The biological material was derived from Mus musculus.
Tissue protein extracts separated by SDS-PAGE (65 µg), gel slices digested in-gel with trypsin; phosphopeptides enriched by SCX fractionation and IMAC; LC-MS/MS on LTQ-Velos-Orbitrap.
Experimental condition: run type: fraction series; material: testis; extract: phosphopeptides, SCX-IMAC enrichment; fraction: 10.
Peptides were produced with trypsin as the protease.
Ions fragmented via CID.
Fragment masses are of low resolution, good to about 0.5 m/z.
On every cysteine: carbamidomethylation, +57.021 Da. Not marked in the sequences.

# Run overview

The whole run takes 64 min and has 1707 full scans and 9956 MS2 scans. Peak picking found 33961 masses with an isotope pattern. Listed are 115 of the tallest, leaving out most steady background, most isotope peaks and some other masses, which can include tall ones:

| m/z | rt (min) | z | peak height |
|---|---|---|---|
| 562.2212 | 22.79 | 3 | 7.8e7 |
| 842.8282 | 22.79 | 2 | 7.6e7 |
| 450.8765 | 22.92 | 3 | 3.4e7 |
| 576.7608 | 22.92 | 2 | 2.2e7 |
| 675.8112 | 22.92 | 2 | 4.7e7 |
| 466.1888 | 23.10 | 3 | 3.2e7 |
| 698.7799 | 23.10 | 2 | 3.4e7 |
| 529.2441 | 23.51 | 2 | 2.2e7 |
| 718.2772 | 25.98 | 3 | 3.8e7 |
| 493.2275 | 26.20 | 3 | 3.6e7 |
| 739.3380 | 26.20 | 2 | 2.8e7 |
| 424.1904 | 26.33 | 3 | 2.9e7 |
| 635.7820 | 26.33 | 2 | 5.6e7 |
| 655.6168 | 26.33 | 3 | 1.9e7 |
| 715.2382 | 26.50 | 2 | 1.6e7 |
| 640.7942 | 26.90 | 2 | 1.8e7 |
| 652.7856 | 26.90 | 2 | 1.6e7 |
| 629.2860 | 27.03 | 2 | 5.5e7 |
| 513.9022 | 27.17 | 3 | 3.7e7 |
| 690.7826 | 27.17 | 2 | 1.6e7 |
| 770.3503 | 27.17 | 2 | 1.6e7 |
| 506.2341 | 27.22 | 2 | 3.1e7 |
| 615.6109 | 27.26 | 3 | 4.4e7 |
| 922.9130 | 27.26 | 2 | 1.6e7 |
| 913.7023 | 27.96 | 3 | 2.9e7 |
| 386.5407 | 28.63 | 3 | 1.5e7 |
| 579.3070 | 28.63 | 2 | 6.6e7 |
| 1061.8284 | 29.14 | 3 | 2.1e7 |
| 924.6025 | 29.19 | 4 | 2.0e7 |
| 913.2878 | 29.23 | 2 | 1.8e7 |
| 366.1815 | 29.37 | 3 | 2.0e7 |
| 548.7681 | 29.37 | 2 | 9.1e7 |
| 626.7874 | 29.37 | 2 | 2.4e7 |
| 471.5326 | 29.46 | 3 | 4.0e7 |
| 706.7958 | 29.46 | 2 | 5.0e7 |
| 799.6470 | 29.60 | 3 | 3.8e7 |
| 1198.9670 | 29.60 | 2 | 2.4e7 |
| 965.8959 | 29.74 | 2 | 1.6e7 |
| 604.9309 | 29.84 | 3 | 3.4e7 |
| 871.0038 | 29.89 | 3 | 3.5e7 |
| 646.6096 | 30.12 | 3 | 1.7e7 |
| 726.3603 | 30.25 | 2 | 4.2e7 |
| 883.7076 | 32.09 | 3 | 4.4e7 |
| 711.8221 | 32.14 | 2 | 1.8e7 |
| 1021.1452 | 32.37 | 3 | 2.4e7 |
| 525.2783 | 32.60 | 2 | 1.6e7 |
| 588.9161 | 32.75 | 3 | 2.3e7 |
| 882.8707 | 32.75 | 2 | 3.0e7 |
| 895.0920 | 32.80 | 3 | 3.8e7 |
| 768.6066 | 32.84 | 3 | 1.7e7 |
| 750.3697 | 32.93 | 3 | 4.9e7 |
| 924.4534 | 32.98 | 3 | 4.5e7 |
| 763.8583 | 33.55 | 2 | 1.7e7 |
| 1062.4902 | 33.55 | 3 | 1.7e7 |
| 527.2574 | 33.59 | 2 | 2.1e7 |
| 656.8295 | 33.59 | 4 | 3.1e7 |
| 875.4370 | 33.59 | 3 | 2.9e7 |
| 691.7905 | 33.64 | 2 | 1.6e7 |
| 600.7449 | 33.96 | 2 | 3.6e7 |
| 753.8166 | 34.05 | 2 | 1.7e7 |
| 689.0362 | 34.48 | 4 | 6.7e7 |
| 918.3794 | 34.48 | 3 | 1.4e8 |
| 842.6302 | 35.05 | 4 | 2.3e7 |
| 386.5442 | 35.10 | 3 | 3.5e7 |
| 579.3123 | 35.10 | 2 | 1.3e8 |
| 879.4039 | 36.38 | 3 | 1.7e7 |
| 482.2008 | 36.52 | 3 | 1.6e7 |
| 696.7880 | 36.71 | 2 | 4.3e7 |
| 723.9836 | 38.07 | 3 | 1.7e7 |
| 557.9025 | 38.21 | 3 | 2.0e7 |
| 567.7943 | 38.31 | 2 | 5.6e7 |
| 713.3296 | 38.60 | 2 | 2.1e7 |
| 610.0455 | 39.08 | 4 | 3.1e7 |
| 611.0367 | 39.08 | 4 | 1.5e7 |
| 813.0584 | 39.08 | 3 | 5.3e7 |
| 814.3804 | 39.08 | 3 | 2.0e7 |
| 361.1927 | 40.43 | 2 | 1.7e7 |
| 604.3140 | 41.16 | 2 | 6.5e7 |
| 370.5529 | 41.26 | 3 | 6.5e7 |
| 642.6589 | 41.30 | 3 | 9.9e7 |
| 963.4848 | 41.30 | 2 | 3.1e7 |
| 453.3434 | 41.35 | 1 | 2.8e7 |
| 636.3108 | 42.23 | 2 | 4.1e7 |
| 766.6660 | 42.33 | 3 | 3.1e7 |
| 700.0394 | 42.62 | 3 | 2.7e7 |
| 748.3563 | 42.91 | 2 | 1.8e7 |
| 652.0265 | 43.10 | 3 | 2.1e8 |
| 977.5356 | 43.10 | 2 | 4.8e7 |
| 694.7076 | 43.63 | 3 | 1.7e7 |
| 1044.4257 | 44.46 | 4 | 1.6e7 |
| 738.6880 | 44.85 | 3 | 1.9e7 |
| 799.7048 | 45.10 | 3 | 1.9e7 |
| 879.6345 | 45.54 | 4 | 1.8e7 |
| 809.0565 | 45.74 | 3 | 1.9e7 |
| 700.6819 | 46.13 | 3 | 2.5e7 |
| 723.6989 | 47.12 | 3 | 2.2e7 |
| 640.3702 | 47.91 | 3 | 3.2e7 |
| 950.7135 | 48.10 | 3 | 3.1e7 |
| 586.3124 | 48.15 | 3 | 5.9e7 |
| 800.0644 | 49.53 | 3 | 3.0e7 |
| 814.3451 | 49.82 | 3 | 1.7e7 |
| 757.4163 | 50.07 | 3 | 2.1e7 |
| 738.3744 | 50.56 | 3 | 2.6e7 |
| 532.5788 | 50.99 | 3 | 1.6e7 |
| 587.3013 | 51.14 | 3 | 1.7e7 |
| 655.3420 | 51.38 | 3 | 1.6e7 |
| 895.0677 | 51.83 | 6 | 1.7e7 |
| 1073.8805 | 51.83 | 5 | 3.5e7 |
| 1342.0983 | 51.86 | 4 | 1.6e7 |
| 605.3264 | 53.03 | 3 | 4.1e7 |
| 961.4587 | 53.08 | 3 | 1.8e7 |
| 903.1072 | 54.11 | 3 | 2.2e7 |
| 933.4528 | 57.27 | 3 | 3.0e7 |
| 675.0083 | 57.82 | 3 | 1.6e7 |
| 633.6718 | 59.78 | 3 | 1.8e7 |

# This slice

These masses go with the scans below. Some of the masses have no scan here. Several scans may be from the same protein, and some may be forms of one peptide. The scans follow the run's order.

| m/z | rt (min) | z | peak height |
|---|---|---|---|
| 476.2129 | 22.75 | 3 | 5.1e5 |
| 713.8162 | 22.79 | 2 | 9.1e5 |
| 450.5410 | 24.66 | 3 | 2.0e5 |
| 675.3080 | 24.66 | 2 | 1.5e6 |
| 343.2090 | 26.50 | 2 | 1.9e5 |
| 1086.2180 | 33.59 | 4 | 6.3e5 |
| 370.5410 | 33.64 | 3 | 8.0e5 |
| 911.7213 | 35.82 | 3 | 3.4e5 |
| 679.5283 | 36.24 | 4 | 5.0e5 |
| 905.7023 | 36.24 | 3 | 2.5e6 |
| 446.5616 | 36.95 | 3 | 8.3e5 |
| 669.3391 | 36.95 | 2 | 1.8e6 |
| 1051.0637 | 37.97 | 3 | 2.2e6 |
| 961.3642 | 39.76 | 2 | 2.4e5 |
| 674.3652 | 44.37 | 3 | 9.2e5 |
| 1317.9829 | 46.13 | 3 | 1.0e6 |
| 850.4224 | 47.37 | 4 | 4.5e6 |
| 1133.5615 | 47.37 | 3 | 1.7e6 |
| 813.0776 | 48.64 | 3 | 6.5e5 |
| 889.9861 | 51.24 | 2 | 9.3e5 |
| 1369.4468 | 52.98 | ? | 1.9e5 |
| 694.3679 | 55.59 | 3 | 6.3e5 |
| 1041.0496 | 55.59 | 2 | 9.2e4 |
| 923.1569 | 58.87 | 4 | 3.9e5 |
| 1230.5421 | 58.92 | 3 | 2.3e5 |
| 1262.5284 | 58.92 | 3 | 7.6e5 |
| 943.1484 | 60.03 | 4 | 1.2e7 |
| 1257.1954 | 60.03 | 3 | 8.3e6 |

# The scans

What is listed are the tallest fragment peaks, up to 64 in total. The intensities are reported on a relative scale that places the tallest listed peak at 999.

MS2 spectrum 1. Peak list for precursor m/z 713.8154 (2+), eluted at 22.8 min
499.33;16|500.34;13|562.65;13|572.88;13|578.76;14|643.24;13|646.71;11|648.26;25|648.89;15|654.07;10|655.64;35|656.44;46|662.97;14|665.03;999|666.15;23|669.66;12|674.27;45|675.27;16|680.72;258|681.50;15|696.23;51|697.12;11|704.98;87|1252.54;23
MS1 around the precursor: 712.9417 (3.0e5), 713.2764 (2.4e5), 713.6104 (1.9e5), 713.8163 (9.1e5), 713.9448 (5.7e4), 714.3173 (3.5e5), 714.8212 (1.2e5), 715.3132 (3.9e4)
Peak labels: 499.33 y_4; 1252.54 b_12; 648.26 y_5-H2O; 665.03 p-H3PO4 2+; 704.98 p-H2O 2+
Likeliest peptide: TAMGSNQAS(+79.97)PARR
ID confidence: probable
Alternative assignments: TAMGS(+79.97)NQASPARR (unlikely)
The fragments leave the site open.

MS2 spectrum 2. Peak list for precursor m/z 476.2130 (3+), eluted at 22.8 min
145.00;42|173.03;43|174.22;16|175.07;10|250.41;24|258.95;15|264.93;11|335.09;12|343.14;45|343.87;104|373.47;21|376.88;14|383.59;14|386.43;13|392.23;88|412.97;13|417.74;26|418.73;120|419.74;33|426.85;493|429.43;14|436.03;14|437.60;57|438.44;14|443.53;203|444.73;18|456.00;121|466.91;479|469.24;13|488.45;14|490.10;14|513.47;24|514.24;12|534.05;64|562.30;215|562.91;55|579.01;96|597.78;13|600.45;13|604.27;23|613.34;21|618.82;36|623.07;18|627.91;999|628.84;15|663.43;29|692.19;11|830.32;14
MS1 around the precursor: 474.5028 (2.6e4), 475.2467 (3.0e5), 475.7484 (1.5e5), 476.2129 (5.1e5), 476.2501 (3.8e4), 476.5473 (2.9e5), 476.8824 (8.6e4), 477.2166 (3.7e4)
Peak labels: 250.41 y_4 2+; 534.05 y_9 2+; 562.30 y_10 2+ +G; 627.91 y_11 2+ +M; 663.43 y_12 2+ +A; 173.03 b_2 +TA; 579.01 y_11-H3PO4 2+; 343.14 b_4-H2O; 830.32 b_9-H3PO4; 456.00 b_9-H2O 2+; 145.00 a_2; 443.53 p-H3PO4 3+
Likeliest peptide: TAMGS(+79.97)NQASPARR
ID confidence: likely
Alternative assignments: TAMGSNQAS(+79.97)PARR (unlikely)
The fragments leave the site open.

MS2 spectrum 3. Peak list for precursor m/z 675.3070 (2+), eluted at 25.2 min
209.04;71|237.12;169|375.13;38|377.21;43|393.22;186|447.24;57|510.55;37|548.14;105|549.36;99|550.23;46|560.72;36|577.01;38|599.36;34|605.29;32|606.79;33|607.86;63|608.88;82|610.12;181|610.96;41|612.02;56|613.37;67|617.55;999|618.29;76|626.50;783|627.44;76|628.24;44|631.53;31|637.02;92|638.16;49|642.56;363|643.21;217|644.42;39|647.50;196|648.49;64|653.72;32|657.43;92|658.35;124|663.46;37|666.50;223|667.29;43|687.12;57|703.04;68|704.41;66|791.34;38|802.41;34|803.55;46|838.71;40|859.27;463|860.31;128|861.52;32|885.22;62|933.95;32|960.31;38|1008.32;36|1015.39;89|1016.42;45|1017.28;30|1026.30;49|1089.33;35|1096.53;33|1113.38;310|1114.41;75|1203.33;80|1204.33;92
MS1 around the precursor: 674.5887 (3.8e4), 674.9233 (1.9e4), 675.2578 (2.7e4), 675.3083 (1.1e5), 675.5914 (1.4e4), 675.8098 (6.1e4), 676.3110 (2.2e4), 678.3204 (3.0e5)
Peak labels: 447.24 y_4; 548.14 y_5 +T; 647.50 y_6 +V; 859.27 y_8 +PD; 1026.30 y_9 +S(+79.97); 1113.38 y_10 +S; 606.79 y_11 2+ +V; 237.12 b_2 +HV; 703.04 b_6; 1203.33 b_11; 1008.32 y_9-H2O; 1015.39 y_10-H3PO4; 393.22 b_4-H3PO4; 605.29 b_6-H3PO4; 704.41 b_7-H3PO4; 885.22 b_8-H2O; 209.04 a_2; 626.50 p-H3PO4 2+; 666.50 p-H2O 2+; 648.49 y_6 isotope; 860.31 y_8 isotope; 1016.42 y_10-H3PO4 isotope
Likeliest peptide: HVSS(+79.97)PDVTTAQK
ID confidence: probable
Alternative assignments: none

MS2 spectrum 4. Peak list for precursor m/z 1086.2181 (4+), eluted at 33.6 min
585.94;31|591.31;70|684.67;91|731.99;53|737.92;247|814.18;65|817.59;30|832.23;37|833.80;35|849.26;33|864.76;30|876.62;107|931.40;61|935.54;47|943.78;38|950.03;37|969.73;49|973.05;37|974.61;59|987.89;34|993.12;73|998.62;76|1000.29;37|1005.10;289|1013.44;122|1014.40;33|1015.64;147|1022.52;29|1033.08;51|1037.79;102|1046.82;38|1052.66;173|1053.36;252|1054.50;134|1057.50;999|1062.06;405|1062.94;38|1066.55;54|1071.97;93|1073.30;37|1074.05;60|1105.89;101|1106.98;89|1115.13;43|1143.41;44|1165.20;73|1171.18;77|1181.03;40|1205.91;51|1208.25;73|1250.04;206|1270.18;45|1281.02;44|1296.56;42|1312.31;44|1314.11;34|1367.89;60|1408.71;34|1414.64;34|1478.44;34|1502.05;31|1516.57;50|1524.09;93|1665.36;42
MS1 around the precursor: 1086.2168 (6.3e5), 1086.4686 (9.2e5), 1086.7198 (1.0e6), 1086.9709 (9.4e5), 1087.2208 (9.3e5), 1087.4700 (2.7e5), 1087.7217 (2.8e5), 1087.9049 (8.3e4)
Peak labels: 817.59 y_8; 1013.44 y_10 +PV; 1057.50 y_20 2+; 737.92 y_21 3+ +P; 1250.04 y_24 2+ +TAD; 1314.11 y_25 2+ +E; 876.62 y_25 3+; 1478.44 y_28 2+ +QAE; 1005.10 y_29 3+ +G; 832.23 b_7; 1105.89 b_20-H2O 2+ or y_21 2+; 1062.06 p-H3PO4 4+; 1014.40 y_10 isotope
Likeliest peptide: EMQDKAES(+79.97)ESDGQAEETADPQSLHSGRS(+79.97)PAPVQTATTAPK
ID confidence: unlikely
Alternative assignments: EMQDKAESES(+79.97)DGQAEETADPQSLHSGRS(+79.97)PAPVQTATTAPK (unlikely); EMQDKAES(+79.97)ESDGQAEETADPQSLHS(+79.97)GRSPAPVQTATTAPK (unlikely); EMQDKAESES(+79.97)DGQAEETADPQSLHS(+79.97)GRSPAPVQTATTAPK (unlikely)
The fragments leave the site open.

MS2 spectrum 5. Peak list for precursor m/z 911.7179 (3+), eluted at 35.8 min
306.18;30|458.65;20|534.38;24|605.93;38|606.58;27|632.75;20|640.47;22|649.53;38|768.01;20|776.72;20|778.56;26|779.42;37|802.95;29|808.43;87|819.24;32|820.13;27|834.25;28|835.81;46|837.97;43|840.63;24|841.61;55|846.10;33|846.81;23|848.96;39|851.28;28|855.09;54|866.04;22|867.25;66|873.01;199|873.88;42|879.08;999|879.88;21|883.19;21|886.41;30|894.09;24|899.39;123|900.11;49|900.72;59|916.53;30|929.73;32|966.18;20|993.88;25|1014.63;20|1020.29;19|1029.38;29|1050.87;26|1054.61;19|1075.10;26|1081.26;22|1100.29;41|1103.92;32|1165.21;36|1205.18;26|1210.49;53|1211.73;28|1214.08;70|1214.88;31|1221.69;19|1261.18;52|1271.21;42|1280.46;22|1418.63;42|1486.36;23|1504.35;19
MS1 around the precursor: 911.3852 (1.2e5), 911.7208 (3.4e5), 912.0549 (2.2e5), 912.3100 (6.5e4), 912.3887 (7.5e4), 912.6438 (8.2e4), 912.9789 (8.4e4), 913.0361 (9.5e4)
Peak labels: 306.18 y_2 +MR; 534.38 y_4 +VE; 1014.63 y_8; 1210.49 y_10 +PV; 866.04 y_15 2+; 1075.10 y_18 2+ +HNS(+79.97); 1261.18 y_22 2+; 873.01 y_23-H2O 3+; 929.73 b_18-H3PO4 2+; 993.88 b_19-H3PO4 2+; 808.43 y_14 2+ or a_8; 879.08 p-H3PO4 3+
Likeliest peptide: VLAEN(+0.98)GHNS(+79.97)DCASSPVVHEDVEMR
ID confidence: possible
Alternative assignments: VLAENGHN(+0.98)S(+79.97)DCASSPVVHEDVEMR (unlikely); VLAENGHNS(+79.97)DCASSPVVHEDVEMR as its M+1 isotope (unlikely)
Either deamidation, or the instrument picked a heavier isotope.

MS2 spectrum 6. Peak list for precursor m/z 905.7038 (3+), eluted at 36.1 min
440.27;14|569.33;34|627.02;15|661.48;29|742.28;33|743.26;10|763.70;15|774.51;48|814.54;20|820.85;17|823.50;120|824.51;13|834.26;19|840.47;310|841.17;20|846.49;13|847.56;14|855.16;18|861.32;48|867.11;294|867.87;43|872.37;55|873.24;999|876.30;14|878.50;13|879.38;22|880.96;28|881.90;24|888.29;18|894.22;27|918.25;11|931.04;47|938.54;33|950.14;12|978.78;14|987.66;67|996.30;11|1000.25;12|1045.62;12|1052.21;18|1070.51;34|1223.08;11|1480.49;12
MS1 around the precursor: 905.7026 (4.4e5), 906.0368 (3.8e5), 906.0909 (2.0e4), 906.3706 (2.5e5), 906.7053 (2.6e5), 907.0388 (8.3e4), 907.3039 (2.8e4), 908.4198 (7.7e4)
Peak labels: 879.38 y_8; 569.33 y_10 2+ +EE; 823.50 y_14 2+; 931.04 y_16 2+ +SQ; 987.66 y_17 2+ +L; 742.28 b_6; 1070.51 b_9 +LSQ; 861.32 y_8-H2O; 661.48 y_12-H3PO4 2+; 774.51 y_14-H3PO4 2+; 814.54 y_14-H2O 2+; 1480.49 b_13-H3PO4; 873.24 p-H3PO4 3+; 743.26 b_6 isotope
Likeliest peptide: SRS(+79.97)ESDLSQPES(+79.97)DEEGYALSGRR
ID confidence: possible
Alternative assignments: S(+79.97)RSESDLSQPES(+79.97)DEEGYALSGRR (unlikely); SRSES(+79.97)DLSQPES(+79.97)DEEGYALSGRR (unlikely)
The fragments leave the site open.

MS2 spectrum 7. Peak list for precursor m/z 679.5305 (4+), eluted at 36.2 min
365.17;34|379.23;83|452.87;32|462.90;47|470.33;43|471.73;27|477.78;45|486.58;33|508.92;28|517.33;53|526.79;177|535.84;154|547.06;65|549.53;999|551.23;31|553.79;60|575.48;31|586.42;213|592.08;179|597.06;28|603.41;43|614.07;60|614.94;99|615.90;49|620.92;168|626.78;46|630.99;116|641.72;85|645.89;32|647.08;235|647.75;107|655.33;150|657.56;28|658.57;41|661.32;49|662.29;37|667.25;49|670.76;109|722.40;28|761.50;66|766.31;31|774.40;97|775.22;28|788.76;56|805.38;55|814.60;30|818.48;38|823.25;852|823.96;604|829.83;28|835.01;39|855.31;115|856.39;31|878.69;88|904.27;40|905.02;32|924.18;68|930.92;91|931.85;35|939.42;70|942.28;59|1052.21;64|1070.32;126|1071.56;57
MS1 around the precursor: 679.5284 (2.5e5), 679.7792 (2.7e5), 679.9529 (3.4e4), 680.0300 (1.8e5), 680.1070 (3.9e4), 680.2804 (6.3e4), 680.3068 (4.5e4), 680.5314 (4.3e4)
Peak labels: 823.25 y_14 2+; 549.53 y_14 3+; 592.08 y_15 3+ +Q; 930.92 y_16 2+ +S; 855.31 b_7; 942.28 b_8 +S; 1070.32 b_9 +Q; 661.32 y_12-H3PO4 2+; 774.40 y_14-H3PO4 2+; 379.23 b_7-H3PO4 2+; 829.83 b_15-H3PO4 2+; 878.69 b_15 2+ or y_15-H2O 2+; 655.33 p-H3PO4 4+; 856.39 b_7 isotope
Likeliest peptide: S(+79.97)RSESDLSQPESDEEGYALS(+79.97)GRR
ID confidence: unlikely
Alternative assignments: SRS(+79.97)ESDLSQPESDEEGYALS(+79.97)GRR (unlikely); SRSES(+79.97)DLSQPESDEEGYALS(+79.97)GRR (unlikely); S(+79.97)RSESDLSQPES(+79.97)DEEGYALSGRR (unlikely)
The fragments leave the site open.

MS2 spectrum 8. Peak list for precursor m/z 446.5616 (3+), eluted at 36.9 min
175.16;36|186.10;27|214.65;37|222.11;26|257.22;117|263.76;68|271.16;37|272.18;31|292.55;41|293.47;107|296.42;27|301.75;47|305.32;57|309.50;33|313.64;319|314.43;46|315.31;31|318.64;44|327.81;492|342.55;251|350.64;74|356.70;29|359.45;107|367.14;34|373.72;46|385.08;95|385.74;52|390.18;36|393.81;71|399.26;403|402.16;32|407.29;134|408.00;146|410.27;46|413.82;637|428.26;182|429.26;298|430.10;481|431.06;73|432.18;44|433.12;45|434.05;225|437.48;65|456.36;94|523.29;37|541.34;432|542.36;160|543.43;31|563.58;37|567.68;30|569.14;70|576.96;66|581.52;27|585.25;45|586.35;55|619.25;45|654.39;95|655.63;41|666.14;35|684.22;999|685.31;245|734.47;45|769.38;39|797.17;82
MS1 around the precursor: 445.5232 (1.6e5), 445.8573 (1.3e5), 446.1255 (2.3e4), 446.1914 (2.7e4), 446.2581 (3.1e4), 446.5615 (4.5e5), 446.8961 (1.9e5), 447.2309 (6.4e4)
Peak labels: 402.16 y_4; 569.14 y_5 +S(+79.97); 684.22 y_6 +D; 342.55 y_6 2+; 399.26 y_7 2+ +L; 186.10 b_2 +GK; 428.26 b_4 +IE; 541.34 b_5 +I; 654.39 b_6 +L; 327.81 b_6 2+; 769.38 b_7 +D; 586.35 y_6-H3PO4; 523.29 b_5-H2O; 413.82 p-H3PO4 3+; 542.36 b_5 isotope; 685.31 y_6 isotope
Likeliest peptide: GKIEILDS(+79.97)PASK
ID confidence: confident
Alternative assignments: none

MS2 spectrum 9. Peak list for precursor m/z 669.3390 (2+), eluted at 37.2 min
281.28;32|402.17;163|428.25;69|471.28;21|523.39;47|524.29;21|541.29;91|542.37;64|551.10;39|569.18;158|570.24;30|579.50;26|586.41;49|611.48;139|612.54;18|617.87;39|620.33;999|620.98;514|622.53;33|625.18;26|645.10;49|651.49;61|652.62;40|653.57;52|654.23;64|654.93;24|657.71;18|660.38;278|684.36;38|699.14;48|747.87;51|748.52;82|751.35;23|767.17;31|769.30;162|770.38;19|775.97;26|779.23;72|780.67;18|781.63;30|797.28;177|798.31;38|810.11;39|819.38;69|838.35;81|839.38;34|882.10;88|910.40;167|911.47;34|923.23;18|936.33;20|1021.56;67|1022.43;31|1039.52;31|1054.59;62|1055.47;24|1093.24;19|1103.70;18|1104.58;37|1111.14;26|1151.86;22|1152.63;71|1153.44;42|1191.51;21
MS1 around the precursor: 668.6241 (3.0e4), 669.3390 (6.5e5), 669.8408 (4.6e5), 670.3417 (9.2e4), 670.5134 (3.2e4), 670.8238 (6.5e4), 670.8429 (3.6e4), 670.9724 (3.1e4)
Same neutral mass as scan 8, in a different charge state and at about the same time. Shared peaks include scan 8's b_4, b_5, b_6, b_7, y_4 and y_5.
Peak labels: 402.17 y_4; 569.18 y_5 +S(+79.97); 797.28 y_7 +LD; 910.40 y_8 +I; 1039.52 y_9 +E; 1152.63 y_10 +I; 428.25 b_4; 541.29 b_5 +I; 654.23 b_6 +L; 769.30 b_7 +D; 936.33 b_8 +S(+79.97); 1104.58 b_10 +PA; 1191.51 b_11 +S; 551.10 y_5-H2O; 779.23 y_7-H2O; 1054.59 y_10-H3PO4; 281.28 b_3-H2O; 523.39 b_5-H2O; 751.35 b_7-H2O; 838.35 b_8-H3PO4; 620.33 p-H3PO4 2+; 660.38 p-H2O 2+; 570.24 y_5 isotope; 770.38 b_7 isotope; 798.31 y_7 isotope; 839.38 b_8-H3PO4 isotope; 911.47 y_8 isotope; 1055.47 y_10-H3PO4 isotope; 1153.44 y_10 isotope
Likeliest peptide: GKIEILDS(+79.97)PASK
ID confidence: confident
Alternative assignments: none

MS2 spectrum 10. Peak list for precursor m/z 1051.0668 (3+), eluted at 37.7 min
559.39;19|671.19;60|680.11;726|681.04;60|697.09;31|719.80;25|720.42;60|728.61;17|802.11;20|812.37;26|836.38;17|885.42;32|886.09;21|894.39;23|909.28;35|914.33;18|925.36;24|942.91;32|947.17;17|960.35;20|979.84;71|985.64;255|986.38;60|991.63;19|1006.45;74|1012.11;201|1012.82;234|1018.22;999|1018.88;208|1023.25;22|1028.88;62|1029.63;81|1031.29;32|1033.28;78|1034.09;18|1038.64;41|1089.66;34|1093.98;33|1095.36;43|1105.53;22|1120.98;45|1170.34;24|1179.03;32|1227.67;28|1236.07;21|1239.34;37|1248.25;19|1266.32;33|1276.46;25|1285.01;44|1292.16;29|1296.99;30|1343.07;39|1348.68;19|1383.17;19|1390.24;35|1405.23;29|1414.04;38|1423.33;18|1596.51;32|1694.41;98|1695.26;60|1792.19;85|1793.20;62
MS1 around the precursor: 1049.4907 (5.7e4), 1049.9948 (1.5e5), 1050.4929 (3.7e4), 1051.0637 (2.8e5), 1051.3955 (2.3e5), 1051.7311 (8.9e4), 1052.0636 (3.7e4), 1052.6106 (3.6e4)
Peak labels: 1105.53 y_11; 680.11 y_13 2+ +PR; 802.11 y_15 2+ +ED; 885.42 y_16 2+ +S(+79.97); 942.91 y_17 2+ +D; 1028.88 y_19 2+ +GD; 1227.67 y_22 2+ +DS(+79.97)D; 1285.01 y_23 2+ +D; 1414.04 y_25 2+ +EE; 697.09 b_6; 812.37 b_7 +D; 1266.32 b_11; 1792.19 b_15; 1023.25 b_17 2+ +PR; 1095.36 b_19 2+ +GS; 1120.98 y_21-H3PO4 2+; 1236.07 y_23-H3PO4 2+; 1694.41 b_15-H3PO4; 1383.17 b_26-H3PO4 2+; 1018.22 p-H3PO4 3+; 1695.26 b_15-H3PO4 isotope; 1793.20 b_15 isotope
Likeliest peptide: AHDEEDDS(+79.97)DGDDS(+79.97)EDPRGSSSTEGLVLR as its M+1 isotope
ID confidence: confident
Alternative assignments: none

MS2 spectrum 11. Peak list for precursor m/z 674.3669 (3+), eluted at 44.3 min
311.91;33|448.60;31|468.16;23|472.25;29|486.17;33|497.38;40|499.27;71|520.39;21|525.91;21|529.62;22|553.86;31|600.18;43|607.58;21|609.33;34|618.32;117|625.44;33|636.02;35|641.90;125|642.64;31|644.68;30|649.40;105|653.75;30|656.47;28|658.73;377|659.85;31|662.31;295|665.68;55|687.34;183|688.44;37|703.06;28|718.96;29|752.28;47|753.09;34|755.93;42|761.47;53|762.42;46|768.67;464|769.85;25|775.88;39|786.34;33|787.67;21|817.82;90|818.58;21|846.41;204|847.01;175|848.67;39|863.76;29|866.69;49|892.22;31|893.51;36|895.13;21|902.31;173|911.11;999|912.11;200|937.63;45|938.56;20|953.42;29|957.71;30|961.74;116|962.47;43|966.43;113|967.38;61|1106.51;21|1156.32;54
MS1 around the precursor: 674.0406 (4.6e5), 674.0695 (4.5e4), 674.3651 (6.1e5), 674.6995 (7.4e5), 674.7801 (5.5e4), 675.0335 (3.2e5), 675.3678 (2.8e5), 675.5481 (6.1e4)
Peak labels: 718.96 y_13 2+; 768.67 y_14 2+ +V; 817.82 y_15 2+ +V; 846.41 y_16 2+ +G; 911.11 y_17 2+ +E; 961.74 y_18 2+ +T; 486.17 b_5; 902.31 y_17-H2O 2+ or y_17-NH3 2+
Likeliest peptide: VTEGVVDVIVYPSATDKTK
ID confidence: confident
Alternative assignments: none

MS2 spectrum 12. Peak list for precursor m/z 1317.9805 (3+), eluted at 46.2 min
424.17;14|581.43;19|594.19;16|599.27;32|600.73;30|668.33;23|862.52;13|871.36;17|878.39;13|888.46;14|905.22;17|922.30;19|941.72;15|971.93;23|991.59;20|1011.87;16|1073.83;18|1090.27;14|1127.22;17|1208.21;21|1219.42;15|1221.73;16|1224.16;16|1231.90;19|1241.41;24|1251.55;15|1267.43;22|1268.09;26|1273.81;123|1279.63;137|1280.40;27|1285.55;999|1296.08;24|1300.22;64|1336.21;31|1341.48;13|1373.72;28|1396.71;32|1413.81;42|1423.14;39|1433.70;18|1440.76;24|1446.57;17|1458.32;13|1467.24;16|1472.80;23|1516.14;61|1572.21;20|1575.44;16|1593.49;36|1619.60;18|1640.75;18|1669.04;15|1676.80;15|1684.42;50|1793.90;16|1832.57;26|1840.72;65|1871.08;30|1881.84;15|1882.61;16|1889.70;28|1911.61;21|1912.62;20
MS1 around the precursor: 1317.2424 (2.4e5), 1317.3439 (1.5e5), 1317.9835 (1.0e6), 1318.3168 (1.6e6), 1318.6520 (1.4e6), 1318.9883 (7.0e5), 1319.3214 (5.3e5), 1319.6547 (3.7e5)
Peak labels: 599.27 y_5; 1396.71 y_12; 1300.22 y_26 2+; 1516.14 y_31 2+; 1572.21 y_32 2+ +L; 1684.42 y_34 2+ +SH; 1279.63 y_38 3+; 1440.76 b_14; 1889.70 b_38 2+; 668.33 y_6-H3PO4; 971.93 y_20-H3PO4 2+; 1373.72 y_29-H3PO4 2+; 1413.81 y_29-H2O 2+; 1273.81 y_38-H2O 3+; 991.59 b_9-H2O; 1840.72 b_38-H3PO4 2+; 1285.55 p-H3PO4 3+
Likeliest peptide: NQENVSHLSVSSASPTSSVASAAGSVTSSSLQKS(+79.97)PTLLR
ID confidence: possible
Alternative assignments: NQENVSHLSVSSASPTSSVASAAGSVTSSS(+79.97)LQKSPTLLR (unlikely); NQENVSHLSVSSASPTSSVASAAGSVTSS(+79.97)SLQKSPTLLR (unlikely); NQENVSHLSVSSASPTSSVASAAGSVTSSSLQKSPT(+79.97)LLR (unlikely)
The fragments leave the site open.

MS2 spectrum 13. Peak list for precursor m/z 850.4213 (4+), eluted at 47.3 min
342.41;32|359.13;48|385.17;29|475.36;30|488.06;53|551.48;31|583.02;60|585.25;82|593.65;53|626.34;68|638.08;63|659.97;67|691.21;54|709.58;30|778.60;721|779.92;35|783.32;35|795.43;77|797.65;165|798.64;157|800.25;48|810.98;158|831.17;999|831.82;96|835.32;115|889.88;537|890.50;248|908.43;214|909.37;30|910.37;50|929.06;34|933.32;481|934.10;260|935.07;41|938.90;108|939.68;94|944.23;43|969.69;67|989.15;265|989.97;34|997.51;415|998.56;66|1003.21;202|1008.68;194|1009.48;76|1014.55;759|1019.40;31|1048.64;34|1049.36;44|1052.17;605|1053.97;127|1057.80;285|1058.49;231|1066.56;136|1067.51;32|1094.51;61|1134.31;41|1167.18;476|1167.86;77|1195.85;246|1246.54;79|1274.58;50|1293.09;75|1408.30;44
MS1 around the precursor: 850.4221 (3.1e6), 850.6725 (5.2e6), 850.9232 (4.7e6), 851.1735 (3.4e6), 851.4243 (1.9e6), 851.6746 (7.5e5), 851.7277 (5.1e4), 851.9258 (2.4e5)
Peak labels: 475.36 y_7 2+; 889.88 y_15 2+; 933.32 y_16 2+ +S; 997.51 y_17 2+ +Q; 1053.97 y_18 2+ +I; 1167.18 y_20 2+ +PE; 778.60 y_20 3+; 1195.85 y_21 2+ +G; 797.65 y_21 3+; 831.17 y_22 3+ +T; 938.90 y_25 3+ +PLL; 1014.55 y_27 3+ +PE; 359.13 b_3 +VQM; 585.25 b_5 +PE; 795.43 b_7 +PL; 908.43 b_8 +L; 1066.56 b_10 +TG; 810.98 b_15 2+; 1274.58 b_12-H2O; 909.37 b_8 isotope; 1067.51 b_10 isotope
Likeliest peptide: VQMPEPLLTGPEIQSPTSTEQSVT(+79.97)PDRKPR
ID confidence: possible
Alternative assignments: VQMPEPLLTGPEIQSPTSTEQS(+79.97)VTPDRKPR (unlikely); VQMPEPLLTGPEIQSPTS(+79.97)TEQSVTPDRKPR (unlikely); VQMPEPLLTGPEIQSPTST(+79.97)EQSVTPDRKPR (unlikely)
The fragments leave the site open.

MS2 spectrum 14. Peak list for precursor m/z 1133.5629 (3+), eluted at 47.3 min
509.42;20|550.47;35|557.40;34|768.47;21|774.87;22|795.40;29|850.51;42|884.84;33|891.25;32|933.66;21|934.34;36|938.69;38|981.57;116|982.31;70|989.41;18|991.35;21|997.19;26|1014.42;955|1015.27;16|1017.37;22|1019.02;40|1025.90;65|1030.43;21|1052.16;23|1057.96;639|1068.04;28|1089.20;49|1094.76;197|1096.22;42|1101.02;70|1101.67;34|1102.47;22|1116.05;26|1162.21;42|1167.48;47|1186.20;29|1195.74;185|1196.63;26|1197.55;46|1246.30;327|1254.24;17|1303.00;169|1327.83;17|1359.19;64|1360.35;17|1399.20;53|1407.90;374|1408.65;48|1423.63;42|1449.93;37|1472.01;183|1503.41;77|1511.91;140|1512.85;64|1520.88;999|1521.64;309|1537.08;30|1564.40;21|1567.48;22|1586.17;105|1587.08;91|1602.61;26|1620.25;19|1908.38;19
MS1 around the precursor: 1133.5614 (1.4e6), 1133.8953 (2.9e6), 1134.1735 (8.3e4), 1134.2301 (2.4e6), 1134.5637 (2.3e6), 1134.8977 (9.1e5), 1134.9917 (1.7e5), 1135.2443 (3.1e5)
Peak labels: 768.47 y_6; 933.66 y_16 2+; 1195.74 y_21 2+; 1246.30 y_22 2+ +T; 1303.00 y_23 2+ +L; 1407.90 y_25 2+ +PL; 1520.88 y_27 2+ +PE; 1014.42 y_27 3+; 1586.17 y_28 2+ +M; 1057.96 y_28 3+; 795.40 b_7; 1511.91 y_27-H2O 2+; 1094.76 y_29-H2O 3+; 981.57 a_9 or y_27-H3PO4 3+; 1472.01 y_27-H3PO4 2+ or y_26 2+
Likeliest peptide: VQMPEPLLTGPEIQS(+79.97)PTSTEQSVTPDRKPR
ID confidence: unlikely
Alternative assignments: VQMPEPLLTGPEIQSPTSTEQSVT(+79.97)PDRKPR (unlikely); VQMPEPLLTGPEIQSPTSTEQS(+79.97)VTPDRKPR (unlikely); VQMPEPLLTGPEIQSPTS(+79.97)TEQSVTPDRKPR (unlikely)
The fragments leave the site open.

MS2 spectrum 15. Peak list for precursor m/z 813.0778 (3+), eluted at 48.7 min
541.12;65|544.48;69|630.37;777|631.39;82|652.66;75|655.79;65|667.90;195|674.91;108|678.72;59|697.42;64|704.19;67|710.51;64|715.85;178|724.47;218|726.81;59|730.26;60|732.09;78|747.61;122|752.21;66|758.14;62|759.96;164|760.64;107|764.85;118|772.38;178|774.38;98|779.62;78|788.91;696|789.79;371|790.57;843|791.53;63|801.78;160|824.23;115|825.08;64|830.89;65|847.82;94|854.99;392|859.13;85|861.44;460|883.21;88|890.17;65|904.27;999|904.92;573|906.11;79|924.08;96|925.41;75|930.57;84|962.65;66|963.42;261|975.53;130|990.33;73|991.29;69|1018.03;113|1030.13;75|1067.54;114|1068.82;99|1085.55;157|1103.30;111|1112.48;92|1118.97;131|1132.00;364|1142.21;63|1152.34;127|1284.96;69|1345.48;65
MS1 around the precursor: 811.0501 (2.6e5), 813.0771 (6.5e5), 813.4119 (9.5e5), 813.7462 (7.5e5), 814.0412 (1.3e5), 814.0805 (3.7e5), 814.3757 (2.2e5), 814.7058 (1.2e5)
Peak labels: 630.37 y_5; 790.57 y_6 +C; 861.44 y_7 +A; 904.27 y_16 2+; 544.48 b_5; 667.90 b_13 2+; 724.47 b_14 2+ +L; 788.91 b_15 2+ +E; 904.92 b_17 2+ +AC; 1132.00 b_21 2+; 772.38 y_6-H2O; 1085.55 y_9-H2O; 791.53 y_6 isotope
Likeliest peptide: IVPHPSSAAEVVFLEACPETQR
ID confidence: confident
Alternative assignments: none

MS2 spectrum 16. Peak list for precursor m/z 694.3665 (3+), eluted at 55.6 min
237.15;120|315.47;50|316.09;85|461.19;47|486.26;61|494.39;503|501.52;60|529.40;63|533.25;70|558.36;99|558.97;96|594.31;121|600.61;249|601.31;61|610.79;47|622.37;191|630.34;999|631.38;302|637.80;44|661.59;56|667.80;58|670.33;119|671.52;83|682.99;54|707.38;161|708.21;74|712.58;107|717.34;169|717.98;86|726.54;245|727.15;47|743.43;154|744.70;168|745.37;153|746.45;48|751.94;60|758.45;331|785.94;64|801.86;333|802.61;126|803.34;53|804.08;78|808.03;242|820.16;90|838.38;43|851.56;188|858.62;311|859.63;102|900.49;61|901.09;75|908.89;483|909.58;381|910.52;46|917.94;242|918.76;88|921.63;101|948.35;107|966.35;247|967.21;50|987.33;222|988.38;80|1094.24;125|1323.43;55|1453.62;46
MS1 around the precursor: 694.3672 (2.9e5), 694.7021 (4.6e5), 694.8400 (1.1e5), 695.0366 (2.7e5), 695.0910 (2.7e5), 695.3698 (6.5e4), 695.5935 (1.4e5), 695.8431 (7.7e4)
Peak labels: 533.25 y_4; 630.34 y_5 +P; 743.43 y_6 +L; 494.39 y_8 2+ +PF; 558.36 y_9 2+ +K; 622.37 y_10 2+ +Q; 744.70 y_12 2+ +LM; 801.86 y_13 2+ +D; 858.62 y_14 2+ +L; 908.89 y_15 2+ +T; 594.31 b_5; 707.38 b_6 +L; 838.38 b_7 +M; 966.35 b_8 +Q; 670.33 b_11 2+ +KPF; 726.54 b_12 2+ +L; 461.19 b_4-H2O; 717.34 b_12-H2O 2+; 237.15 a_2; 631.38 y_5 isotope; 708.21 b_6 isotope; 967.21 b_8 isotope
Likeliest peptide: TYTLDLMQKPFLPPNFR
ID confidence: confident
Alternative assignments: none

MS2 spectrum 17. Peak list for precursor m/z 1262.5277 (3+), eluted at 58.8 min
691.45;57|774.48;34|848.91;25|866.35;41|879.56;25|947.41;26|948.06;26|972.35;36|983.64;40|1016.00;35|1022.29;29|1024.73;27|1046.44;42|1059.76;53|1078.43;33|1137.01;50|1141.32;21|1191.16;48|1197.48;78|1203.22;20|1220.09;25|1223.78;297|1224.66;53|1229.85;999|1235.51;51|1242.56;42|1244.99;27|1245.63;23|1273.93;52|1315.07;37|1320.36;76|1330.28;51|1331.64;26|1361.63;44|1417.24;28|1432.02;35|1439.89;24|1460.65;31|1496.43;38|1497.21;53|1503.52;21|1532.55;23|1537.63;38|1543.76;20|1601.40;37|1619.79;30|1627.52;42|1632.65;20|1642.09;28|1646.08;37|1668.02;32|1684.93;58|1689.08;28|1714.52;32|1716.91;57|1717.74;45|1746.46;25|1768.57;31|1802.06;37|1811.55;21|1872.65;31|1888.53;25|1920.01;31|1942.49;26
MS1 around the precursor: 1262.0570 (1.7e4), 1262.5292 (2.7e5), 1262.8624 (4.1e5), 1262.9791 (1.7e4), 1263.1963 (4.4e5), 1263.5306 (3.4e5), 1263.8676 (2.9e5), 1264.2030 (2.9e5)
Peak labels: 1078.43 y_19 2+; 1432.02 y_24 2+; 1888.53 b_15; 1460.65 b_24 2+; 1619.79 y_28-H3PO4 2+; 1532.55 b_13-H3PO4; 1503.52 b_26-H3PO4 2+; 1646.08 b_29-H3PO4 2+; 1229.85 p-H3PO4 3+
Likeliest peptide: NHTPM(+15.99)VINS(+79.97)DT(+79.97)DEEEEEEEEEVSAALTLAHLK
ID confidence: likely
Alternative assignments: NHT(+79.97)PM(+15.99)VINS(+79.97)DTDEEEEEEEEEVSAALTLAHLK (unlikely); NHT(+79.97)PM(+15.99)VINSDT(+79.97)DEEEEEEEEEVSAALTLAHLK (unlikely)
The fragments leave the site open.

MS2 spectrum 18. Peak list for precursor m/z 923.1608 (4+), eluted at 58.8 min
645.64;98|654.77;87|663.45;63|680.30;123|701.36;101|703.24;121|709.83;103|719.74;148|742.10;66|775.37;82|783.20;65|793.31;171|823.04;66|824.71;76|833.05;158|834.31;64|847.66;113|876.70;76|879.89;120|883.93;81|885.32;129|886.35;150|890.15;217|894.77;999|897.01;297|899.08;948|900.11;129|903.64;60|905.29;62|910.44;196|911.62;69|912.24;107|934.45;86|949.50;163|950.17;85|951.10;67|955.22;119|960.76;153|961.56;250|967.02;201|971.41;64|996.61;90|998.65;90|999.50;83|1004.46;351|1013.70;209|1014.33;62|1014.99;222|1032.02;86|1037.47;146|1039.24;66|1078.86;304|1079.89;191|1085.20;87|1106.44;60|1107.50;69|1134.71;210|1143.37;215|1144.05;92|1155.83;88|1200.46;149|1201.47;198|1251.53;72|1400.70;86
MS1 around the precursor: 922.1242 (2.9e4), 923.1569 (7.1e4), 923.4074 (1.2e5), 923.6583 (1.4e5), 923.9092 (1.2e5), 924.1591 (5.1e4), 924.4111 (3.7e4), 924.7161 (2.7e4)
Peak labels: 885.32 y_16 2+; 949.50 y_17 2+ +E; 1014.33 y_18 2+ +E; 1078.86 y_19 2+ +E; 1143.37 y_20 2+ +E; 1200.46 y_21 2+ +D; 1004.46 y_26 3+; 680.30 b_6; 793.31 b_7 +I; 703.24 b_12 2+; 897.01 b_15 2+ +EEE; 961.56 b_16 2+ +E; 775.37 b_7-H2O; 783.20 b_14-H3PO4 2+; 899.08 p-H3PO4 4+
Likeliest peptide: NHTPMVINS(+79.97)DTDEEEEEEEEEVSAALTLAHLK
ID confidence: likely
Alternative assignments: NHTPMVINSDT(+79.97)DEEEEEEEEEVSAALTLAHLK (unlikely)
The fragments leave the site open.

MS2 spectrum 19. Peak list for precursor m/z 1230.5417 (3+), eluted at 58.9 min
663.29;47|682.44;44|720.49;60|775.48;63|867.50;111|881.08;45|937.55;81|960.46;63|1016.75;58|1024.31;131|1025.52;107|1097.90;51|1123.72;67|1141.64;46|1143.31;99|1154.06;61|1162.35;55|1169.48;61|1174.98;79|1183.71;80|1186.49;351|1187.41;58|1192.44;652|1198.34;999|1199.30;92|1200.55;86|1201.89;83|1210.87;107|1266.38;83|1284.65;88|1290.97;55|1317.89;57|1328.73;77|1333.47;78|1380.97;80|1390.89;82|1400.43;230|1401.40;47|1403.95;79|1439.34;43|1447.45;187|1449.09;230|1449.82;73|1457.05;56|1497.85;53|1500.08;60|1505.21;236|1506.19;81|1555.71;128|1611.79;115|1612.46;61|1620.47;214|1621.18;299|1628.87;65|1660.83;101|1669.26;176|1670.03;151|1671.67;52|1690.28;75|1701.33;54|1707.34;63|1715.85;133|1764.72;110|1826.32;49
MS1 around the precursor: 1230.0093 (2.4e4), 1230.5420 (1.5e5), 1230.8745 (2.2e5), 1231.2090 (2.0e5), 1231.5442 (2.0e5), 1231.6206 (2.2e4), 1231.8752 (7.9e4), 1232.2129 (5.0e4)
Peak labels: 682.44 y_6; 937.55 y_9 +AAL; 1123.72 y_11 +VS; 1143.31 y_20 2+; 1449.09 y_25 2+; 1621.18 y_28 2+ +MVI; 1669.26 y_29 2+ +P; 1333.47 b_22 2+; 1715.85 b_30 2+; 1400.43 y_25-H3PO4 2+; 1186.49 y_31-H2O 3+; 663.29 b_6-NH3; 775.48 b_7-H2O; 1764.72 a_15; 1192.44 b_11-H3PO4 or y_31 3+; 1210.87 b_20-H2O 2+ or b_20-NH3 2+; 1611.79 b_28 2+ or y_28-H2O 2+; 1198.34 p-H3PO4 3+
Likeliest peptide: NHTPMVINS(+79.97)DTDEEEEEEEEEVSAALTLAHLK
ID confidence: likely
Alternative assignments: NHTPMVINSDT(+79.97)DEEEEEEEEEVSAALTLAHLK (unlikely)
The fragments leave the site open.

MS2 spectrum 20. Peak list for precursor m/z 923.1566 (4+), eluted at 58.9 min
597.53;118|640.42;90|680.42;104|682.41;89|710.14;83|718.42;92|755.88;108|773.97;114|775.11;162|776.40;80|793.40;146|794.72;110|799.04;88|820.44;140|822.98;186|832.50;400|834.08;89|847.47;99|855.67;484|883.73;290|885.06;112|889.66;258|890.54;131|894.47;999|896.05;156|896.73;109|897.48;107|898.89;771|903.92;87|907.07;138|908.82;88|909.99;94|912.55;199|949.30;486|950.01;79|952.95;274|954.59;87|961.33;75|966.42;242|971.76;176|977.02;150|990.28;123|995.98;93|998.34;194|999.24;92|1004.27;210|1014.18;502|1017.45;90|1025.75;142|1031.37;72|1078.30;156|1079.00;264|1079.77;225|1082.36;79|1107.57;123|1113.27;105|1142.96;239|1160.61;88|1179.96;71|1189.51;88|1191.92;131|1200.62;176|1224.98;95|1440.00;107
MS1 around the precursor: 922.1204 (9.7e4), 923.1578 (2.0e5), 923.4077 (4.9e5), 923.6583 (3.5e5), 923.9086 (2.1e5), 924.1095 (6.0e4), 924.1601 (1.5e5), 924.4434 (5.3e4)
Peak labels: 682.41 y_6; 820.44 y_15 2+; 885.06 y_16 2+ +E; 949.30 y_17 2+ +E; 1014.18 y_18 2+ +E; 1079.00 y_19 2+ +E; 1142.96 y_20 2+ +E; 1200.62 y_21 2+ +D; 680.42 b_6; 793.40 b_7 +I; 1189.51 b_10 +NS(+79.97)D; 832.50 b_14 2+; 961.33 b_16 2+ +EE; 1025.75 b_17 2+ +E; 776.40 b_7-NH3; 912.55 b_16-H3PO4 2+; 977.02 b_17-H3PO4 2+; 898.89 p-H3PO4 4+
Likeliest peptide: NHTPMVINS(+79.97)DTDEEEEEEEEEVSAALTLAHLK
ID confidence: likely
Alternative assignments: NHTPMVINSDT(+79.97)DEEEEEEEEEVSAALTLAHLK (unlikely); NHT(+79.97)PMVINSDTDEEEEEEEEEVSAALTLAHLK (unlikely)
The fragments leave the site open.

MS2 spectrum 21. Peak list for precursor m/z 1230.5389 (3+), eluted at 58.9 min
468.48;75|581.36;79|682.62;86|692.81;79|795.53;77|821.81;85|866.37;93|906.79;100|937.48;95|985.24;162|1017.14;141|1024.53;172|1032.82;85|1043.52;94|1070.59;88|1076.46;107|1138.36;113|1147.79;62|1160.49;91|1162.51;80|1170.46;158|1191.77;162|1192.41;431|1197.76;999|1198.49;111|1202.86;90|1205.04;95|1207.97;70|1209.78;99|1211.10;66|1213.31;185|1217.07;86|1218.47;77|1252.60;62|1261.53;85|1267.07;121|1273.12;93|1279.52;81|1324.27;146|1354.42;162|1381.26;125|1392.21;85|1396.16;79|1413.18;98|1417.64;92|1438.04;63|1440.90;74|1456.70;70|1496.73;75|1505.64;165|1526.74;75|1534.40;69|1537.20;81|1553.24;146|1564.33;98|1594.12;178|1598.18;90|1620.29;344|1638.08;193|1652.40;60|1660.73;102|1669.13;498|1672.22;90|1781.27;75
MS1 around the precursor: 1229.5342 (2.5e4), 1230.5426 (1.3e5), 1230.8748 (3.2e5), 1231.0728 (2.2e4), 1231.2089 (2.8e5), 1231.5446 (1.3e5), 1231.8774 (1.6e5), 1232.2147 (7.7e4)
Peak labels: 468.48 y_4; 682.62 y_6 +TL; 795.53 y_7 +L; 866.37 y_8 +A; 937.48 y_9 +A; 1024.53 y_10 +S; 1252.60 y_12 +EV; 1392.21 y_24 2+; 1505.64 y_26 2+ +IN; 1669.13 y_29 2+ +PMV; 1534.40 b_13; 1191.77 y_21-H2O 2+; 1456.70 y_26-H3PO4 2+; 1496.73 y_26-H2O 2+; 1017.14 b_17-H2O 2+; 1170.46 b_20-H3PO4 2+; 1598.18 b_29-H3PO4 2+; 1638.08 b_29-H2O 2+; 1192.41 b_11-H3PO4 or y_31 3+; 1620.29 y_29-H3PO4 2+ or y_28 2+; 1197.76 p-H3PO4 3+
Likeliest peptide: NHTPMVINS(+79.97)DTDEEEEEEEEEVSAALTLAHLK
ID confidence: likely
Alternative assignments: NHTPMVINSDT(+79.97)DEEEEEEEEEVSAALTLAHLK (unlikely)
The fragments leave the site open.

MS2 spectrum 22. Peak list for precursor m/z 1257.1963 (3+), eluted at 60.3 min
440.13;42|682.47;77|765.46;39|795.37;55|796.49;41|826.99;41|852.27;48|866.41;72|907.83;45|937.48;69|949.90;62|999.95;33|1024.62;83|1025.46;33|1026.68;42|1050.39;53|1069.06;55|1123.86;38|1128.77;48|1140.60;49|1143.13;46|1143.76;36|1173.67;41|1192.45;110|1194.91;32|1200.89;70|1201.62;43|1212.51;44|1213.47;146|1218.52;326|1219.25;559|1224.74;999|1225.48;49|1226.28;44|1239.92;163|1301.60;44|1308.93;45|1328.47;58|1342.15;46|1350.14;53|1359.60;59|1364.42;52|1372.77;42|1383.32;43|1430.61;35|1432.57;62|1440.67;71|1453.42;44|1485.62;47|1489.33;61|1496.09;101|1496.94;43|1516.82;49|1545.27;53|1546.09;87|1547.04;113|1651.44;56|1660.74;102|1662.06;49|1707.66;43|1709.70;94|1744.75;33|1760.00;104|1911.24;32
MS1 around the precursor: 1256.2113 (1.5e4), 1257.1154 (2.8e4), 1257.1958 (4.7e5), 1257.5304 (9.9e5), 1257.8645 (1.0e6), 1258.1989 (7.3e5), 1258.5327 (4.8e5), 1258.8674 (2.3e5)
Peak labels: 682.47 y_6; 795.37 y_7 +L; 866.41 y_8 +A; 937.48 y_9 +A; 1024.62 y_10 +S; 1143.13 y_20 2+; 1489.33 y_25 2+; 1660.74 y_28 2+ +MVI; 1709.70 y_29 2+ +P; 1760.00 y_30 2+ +T; 1219.25 y_31 3+ +H; 1485.62 b_12; 1194.91 b_19 2+; 1192.45 y_21-NH3 2+; 1383.32 y_24-H3PO4 2+; 1213.47 y_31-H2O 3+ or y_31-NH3 3+; 1224.74 p-H3PO4 3+; 1025.46 y_10 isotope
Likeliest peptide: NHTPMVINS(+79.97)DT(+79.97)DEEEEEEEEEVSAALTLAHLK
ID confidence: likely
Alternative assignments: NHT(+79.97)PMVINS(+79.97)DTDEEEEEEEEEVSAALTLAHLK (unlikely)
The fragments leave the site open.

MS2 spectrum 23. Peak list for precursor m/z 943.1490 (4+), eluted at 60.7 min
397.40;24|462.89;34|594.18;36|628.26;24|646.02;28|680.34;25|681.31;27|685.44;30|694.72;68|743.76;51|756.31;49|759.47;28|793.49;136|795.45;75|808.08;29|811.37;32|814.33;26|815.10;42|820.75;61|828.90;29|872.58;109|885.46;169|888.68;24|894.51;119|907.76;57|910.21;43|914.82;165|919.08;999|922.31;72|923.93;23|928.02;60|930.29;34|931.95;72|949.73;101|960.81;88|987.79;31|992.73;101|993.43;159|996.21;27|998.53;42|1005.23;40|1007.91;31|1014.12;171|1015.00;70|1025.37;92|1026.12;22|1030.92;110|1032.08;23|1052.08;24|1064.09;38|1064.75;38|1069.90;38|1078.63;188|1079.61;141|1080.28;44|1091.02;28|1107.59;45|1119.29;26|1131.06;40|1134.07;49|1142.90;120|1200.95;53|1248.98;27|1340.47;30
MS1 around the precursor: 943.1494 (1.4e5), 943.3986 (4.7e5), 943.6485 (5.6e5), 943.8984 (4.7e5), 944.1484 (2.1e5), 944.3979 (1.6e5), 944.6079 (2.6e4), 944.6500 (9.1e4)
Peak labels: 795.45 y_7; 949.73 y_17 2+; 1014.12 y_18 2+ +E; 1078.63 y_19 2+ +E; 1142.90 y_20 2+ +E; 993.43 y_25 3+; 1030.92 y_26 3+ +I; 680.34 b_6; 793.49 b_7 +I; 872.58 b_14 2+; 960.81 y_25-H3PO4 3+; 919.08 p-H3PO4 4+
Likeliest peptide: NHTPMVINS(+79.97)DT(+79.97)DEEEEEEEEEVSAALTLAHLK
ID confidence: possible
Alternative assignments: NHT(+79.97)PMVINS(+79.97)DTDEEEEEEEEEVSAALTLAHLK (unlikely); NHTPMVINS(+79.97)DTDEEEEEEEEEVS(+79.97)AALTLAHLK (unlikely); NHT(+79.97)PMVINSDT(+79.97)DEEEEEEEEEVSAALTLAHLK (unlikely)
The fragments leave the site open.

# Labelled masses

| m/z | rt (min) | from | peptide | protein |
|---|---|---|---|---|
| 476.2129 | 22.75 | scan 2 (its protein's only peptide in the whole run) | TAMGS(+79.97)NQASPARR (site uncertain) | Niban1 (rests on one peptide) |
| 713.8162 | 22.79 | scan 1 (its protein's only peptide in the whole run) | TAMGSNQAS(+79.97)PARR (site uncertain) | Niban1 (rests on one peptide) |
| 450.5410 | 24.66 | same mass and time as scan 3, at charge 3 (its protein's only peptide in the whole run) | HVSS(+79.97)PDVTTAQK | Tdp1 (rests on one peptide) |
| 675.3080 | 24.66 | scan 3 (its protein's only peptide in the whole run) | HVSS(+79.97)PDVTTAQK | Tdp1 (rests on one peptide) |
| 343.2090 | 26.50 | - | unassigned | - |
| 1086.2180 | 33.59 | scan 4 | EMQDKAES(+79.97)ESDGQAEETADPQSLHSGRS(+79.97)PAPVQTATTAPK (only a guess) | Eif4g3, if the peptide is right |
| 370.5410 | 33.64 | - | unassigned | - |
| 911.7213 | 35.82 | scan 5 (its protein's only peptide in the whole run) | VLAEN(+0.98)GHNS(+79.97)DCASSPVVHEDVEMR (uncertain) | Herc1 (rests on one peptide) |
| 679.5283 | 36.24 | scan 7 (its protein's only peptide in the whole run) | S(+79.97)RSESDLSQPESDEEGYALS(+79.97)GRR (site uncertain) | Herc1 (rests on one peptide) |
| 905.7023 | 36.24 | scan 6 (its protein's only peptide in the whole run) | SRS(+79.97)ESDLSQPES(+79.97)DEEGYALSGRR (only a guess) | Herc1, if the peptide is right (rests on one peptide) |
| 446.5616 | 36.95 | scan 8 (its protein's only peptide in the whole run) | GKIEILDS(+79.97)PASK | Nopchap1 (rests on one peptide) |
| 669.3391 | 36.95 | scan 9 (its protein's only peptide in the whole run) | GKIEILDS(+79.97)PASK | Nopchap1 (rests on one peptide) |
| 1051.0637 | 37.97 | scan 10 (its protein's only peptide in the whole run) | AHDEEDDS(+79.97)DGDDS(+79.97)EDPRGSSSTEGLVLR as its M+1 isotope | Predicted gene, 21928 (A0ABA7IXB9) (rests on one peptide) |
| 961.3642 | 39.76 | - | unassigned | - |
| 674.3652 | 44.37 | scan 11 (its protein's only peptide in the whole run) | VTEGVVDVIVYPSATDKTK | Rbm46 (rests on one peptide) |
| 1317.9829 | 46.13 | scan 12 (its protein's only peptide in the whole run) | NQENVSHLSVSSASPTSSVASAAGSVTSSSLQKS(+79.97)PTLLR (uncertain) | Mllt10, if the peptide is right (rests on one peptide) |
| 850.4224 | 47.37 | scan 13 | VQMPEPLLTGPEIQSPTSTEQSVT(+79.97)PDRKPR (site uncertain) | Mdc1 |
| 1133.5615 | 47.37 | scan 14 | VQMPEPLLTGPEIQS(+79.97)PTSTEQSVTPDRKPR (only a guess) | Mdc1, if the peptide is right |
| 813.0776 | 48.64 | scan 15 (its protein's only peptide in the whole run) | IVPHPSSAAEVVFLEACPETQR | Predicted gene, 21928 (A0ABA7IXB9) (rests on one peptide) |
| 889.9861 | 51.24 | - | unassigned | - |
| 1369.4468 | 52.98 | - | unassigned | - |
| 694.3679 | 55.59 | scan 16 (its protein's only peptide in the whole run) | TYTLDLMQKPFLPPNFR | Adam2 (rests on one peptide) |
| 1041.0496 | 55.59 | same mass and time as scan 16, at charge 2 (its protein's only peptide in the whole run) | TYTLDLMQKPFLPPNFR | Adam2 (rests on one peptide) |
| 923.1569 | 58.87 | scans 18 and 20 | NHTPMVINS(+79.97)DTDEEEEEEEEEVSAALTLAHLK (site uncertain) | a variant or close relative of Mdc1 |
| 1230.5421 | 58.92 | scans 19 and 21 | NHTPMVINS(+79.97)DTDEEEEEEEEEVSAALTLAHLK (site uncertain) | a variant or close relative of Mdc1 |
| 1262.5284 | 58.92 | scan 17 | NHTPM(+15.99)VINS(+79.97)DT(+79.97)DEEEEEEEEEVSAALTLAHLK (site uncertain) | a variant or close relative of Mdc1 |
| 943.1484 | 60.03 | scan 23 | NHTPMVINS(+79.97)DT(+79.97)DEEEEEEEEEVSAALTLAHLK (only a guess) | a variant or close relative of Mdc1, if the peptide is right |
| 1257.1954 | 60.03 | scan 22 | NHTPMVINS(+79.97)DT(+79.97)DEEEEEEEEEVSAALTLAHLK (site uncertain) | a variant or close relative of Mdc1 |

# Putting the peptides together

- Scans 5 and 7: 2 peptides of HECT-type E3 ubiquitin transferase (Herc1, E9PZP8). These scans cover residues 1510-1532 and 2535-2558 of its 4859 residues. Scan 6 may belong here too.
- Scans 10 and 15: 2 peptides of Predicted gene, 21928 (Gm21928, A0ABA7IXB9). These scans cover residues 195-222 and 225-246 of its 413 residues.
- Scans 13, 17, 18, 19, 20, 21 and 22: 2 peptides of Mediator of DNA damage checkpoint protein 1 (Mdc1, Q5PSV9) or of its close relatives. Scans 14 and 23 may belong here too.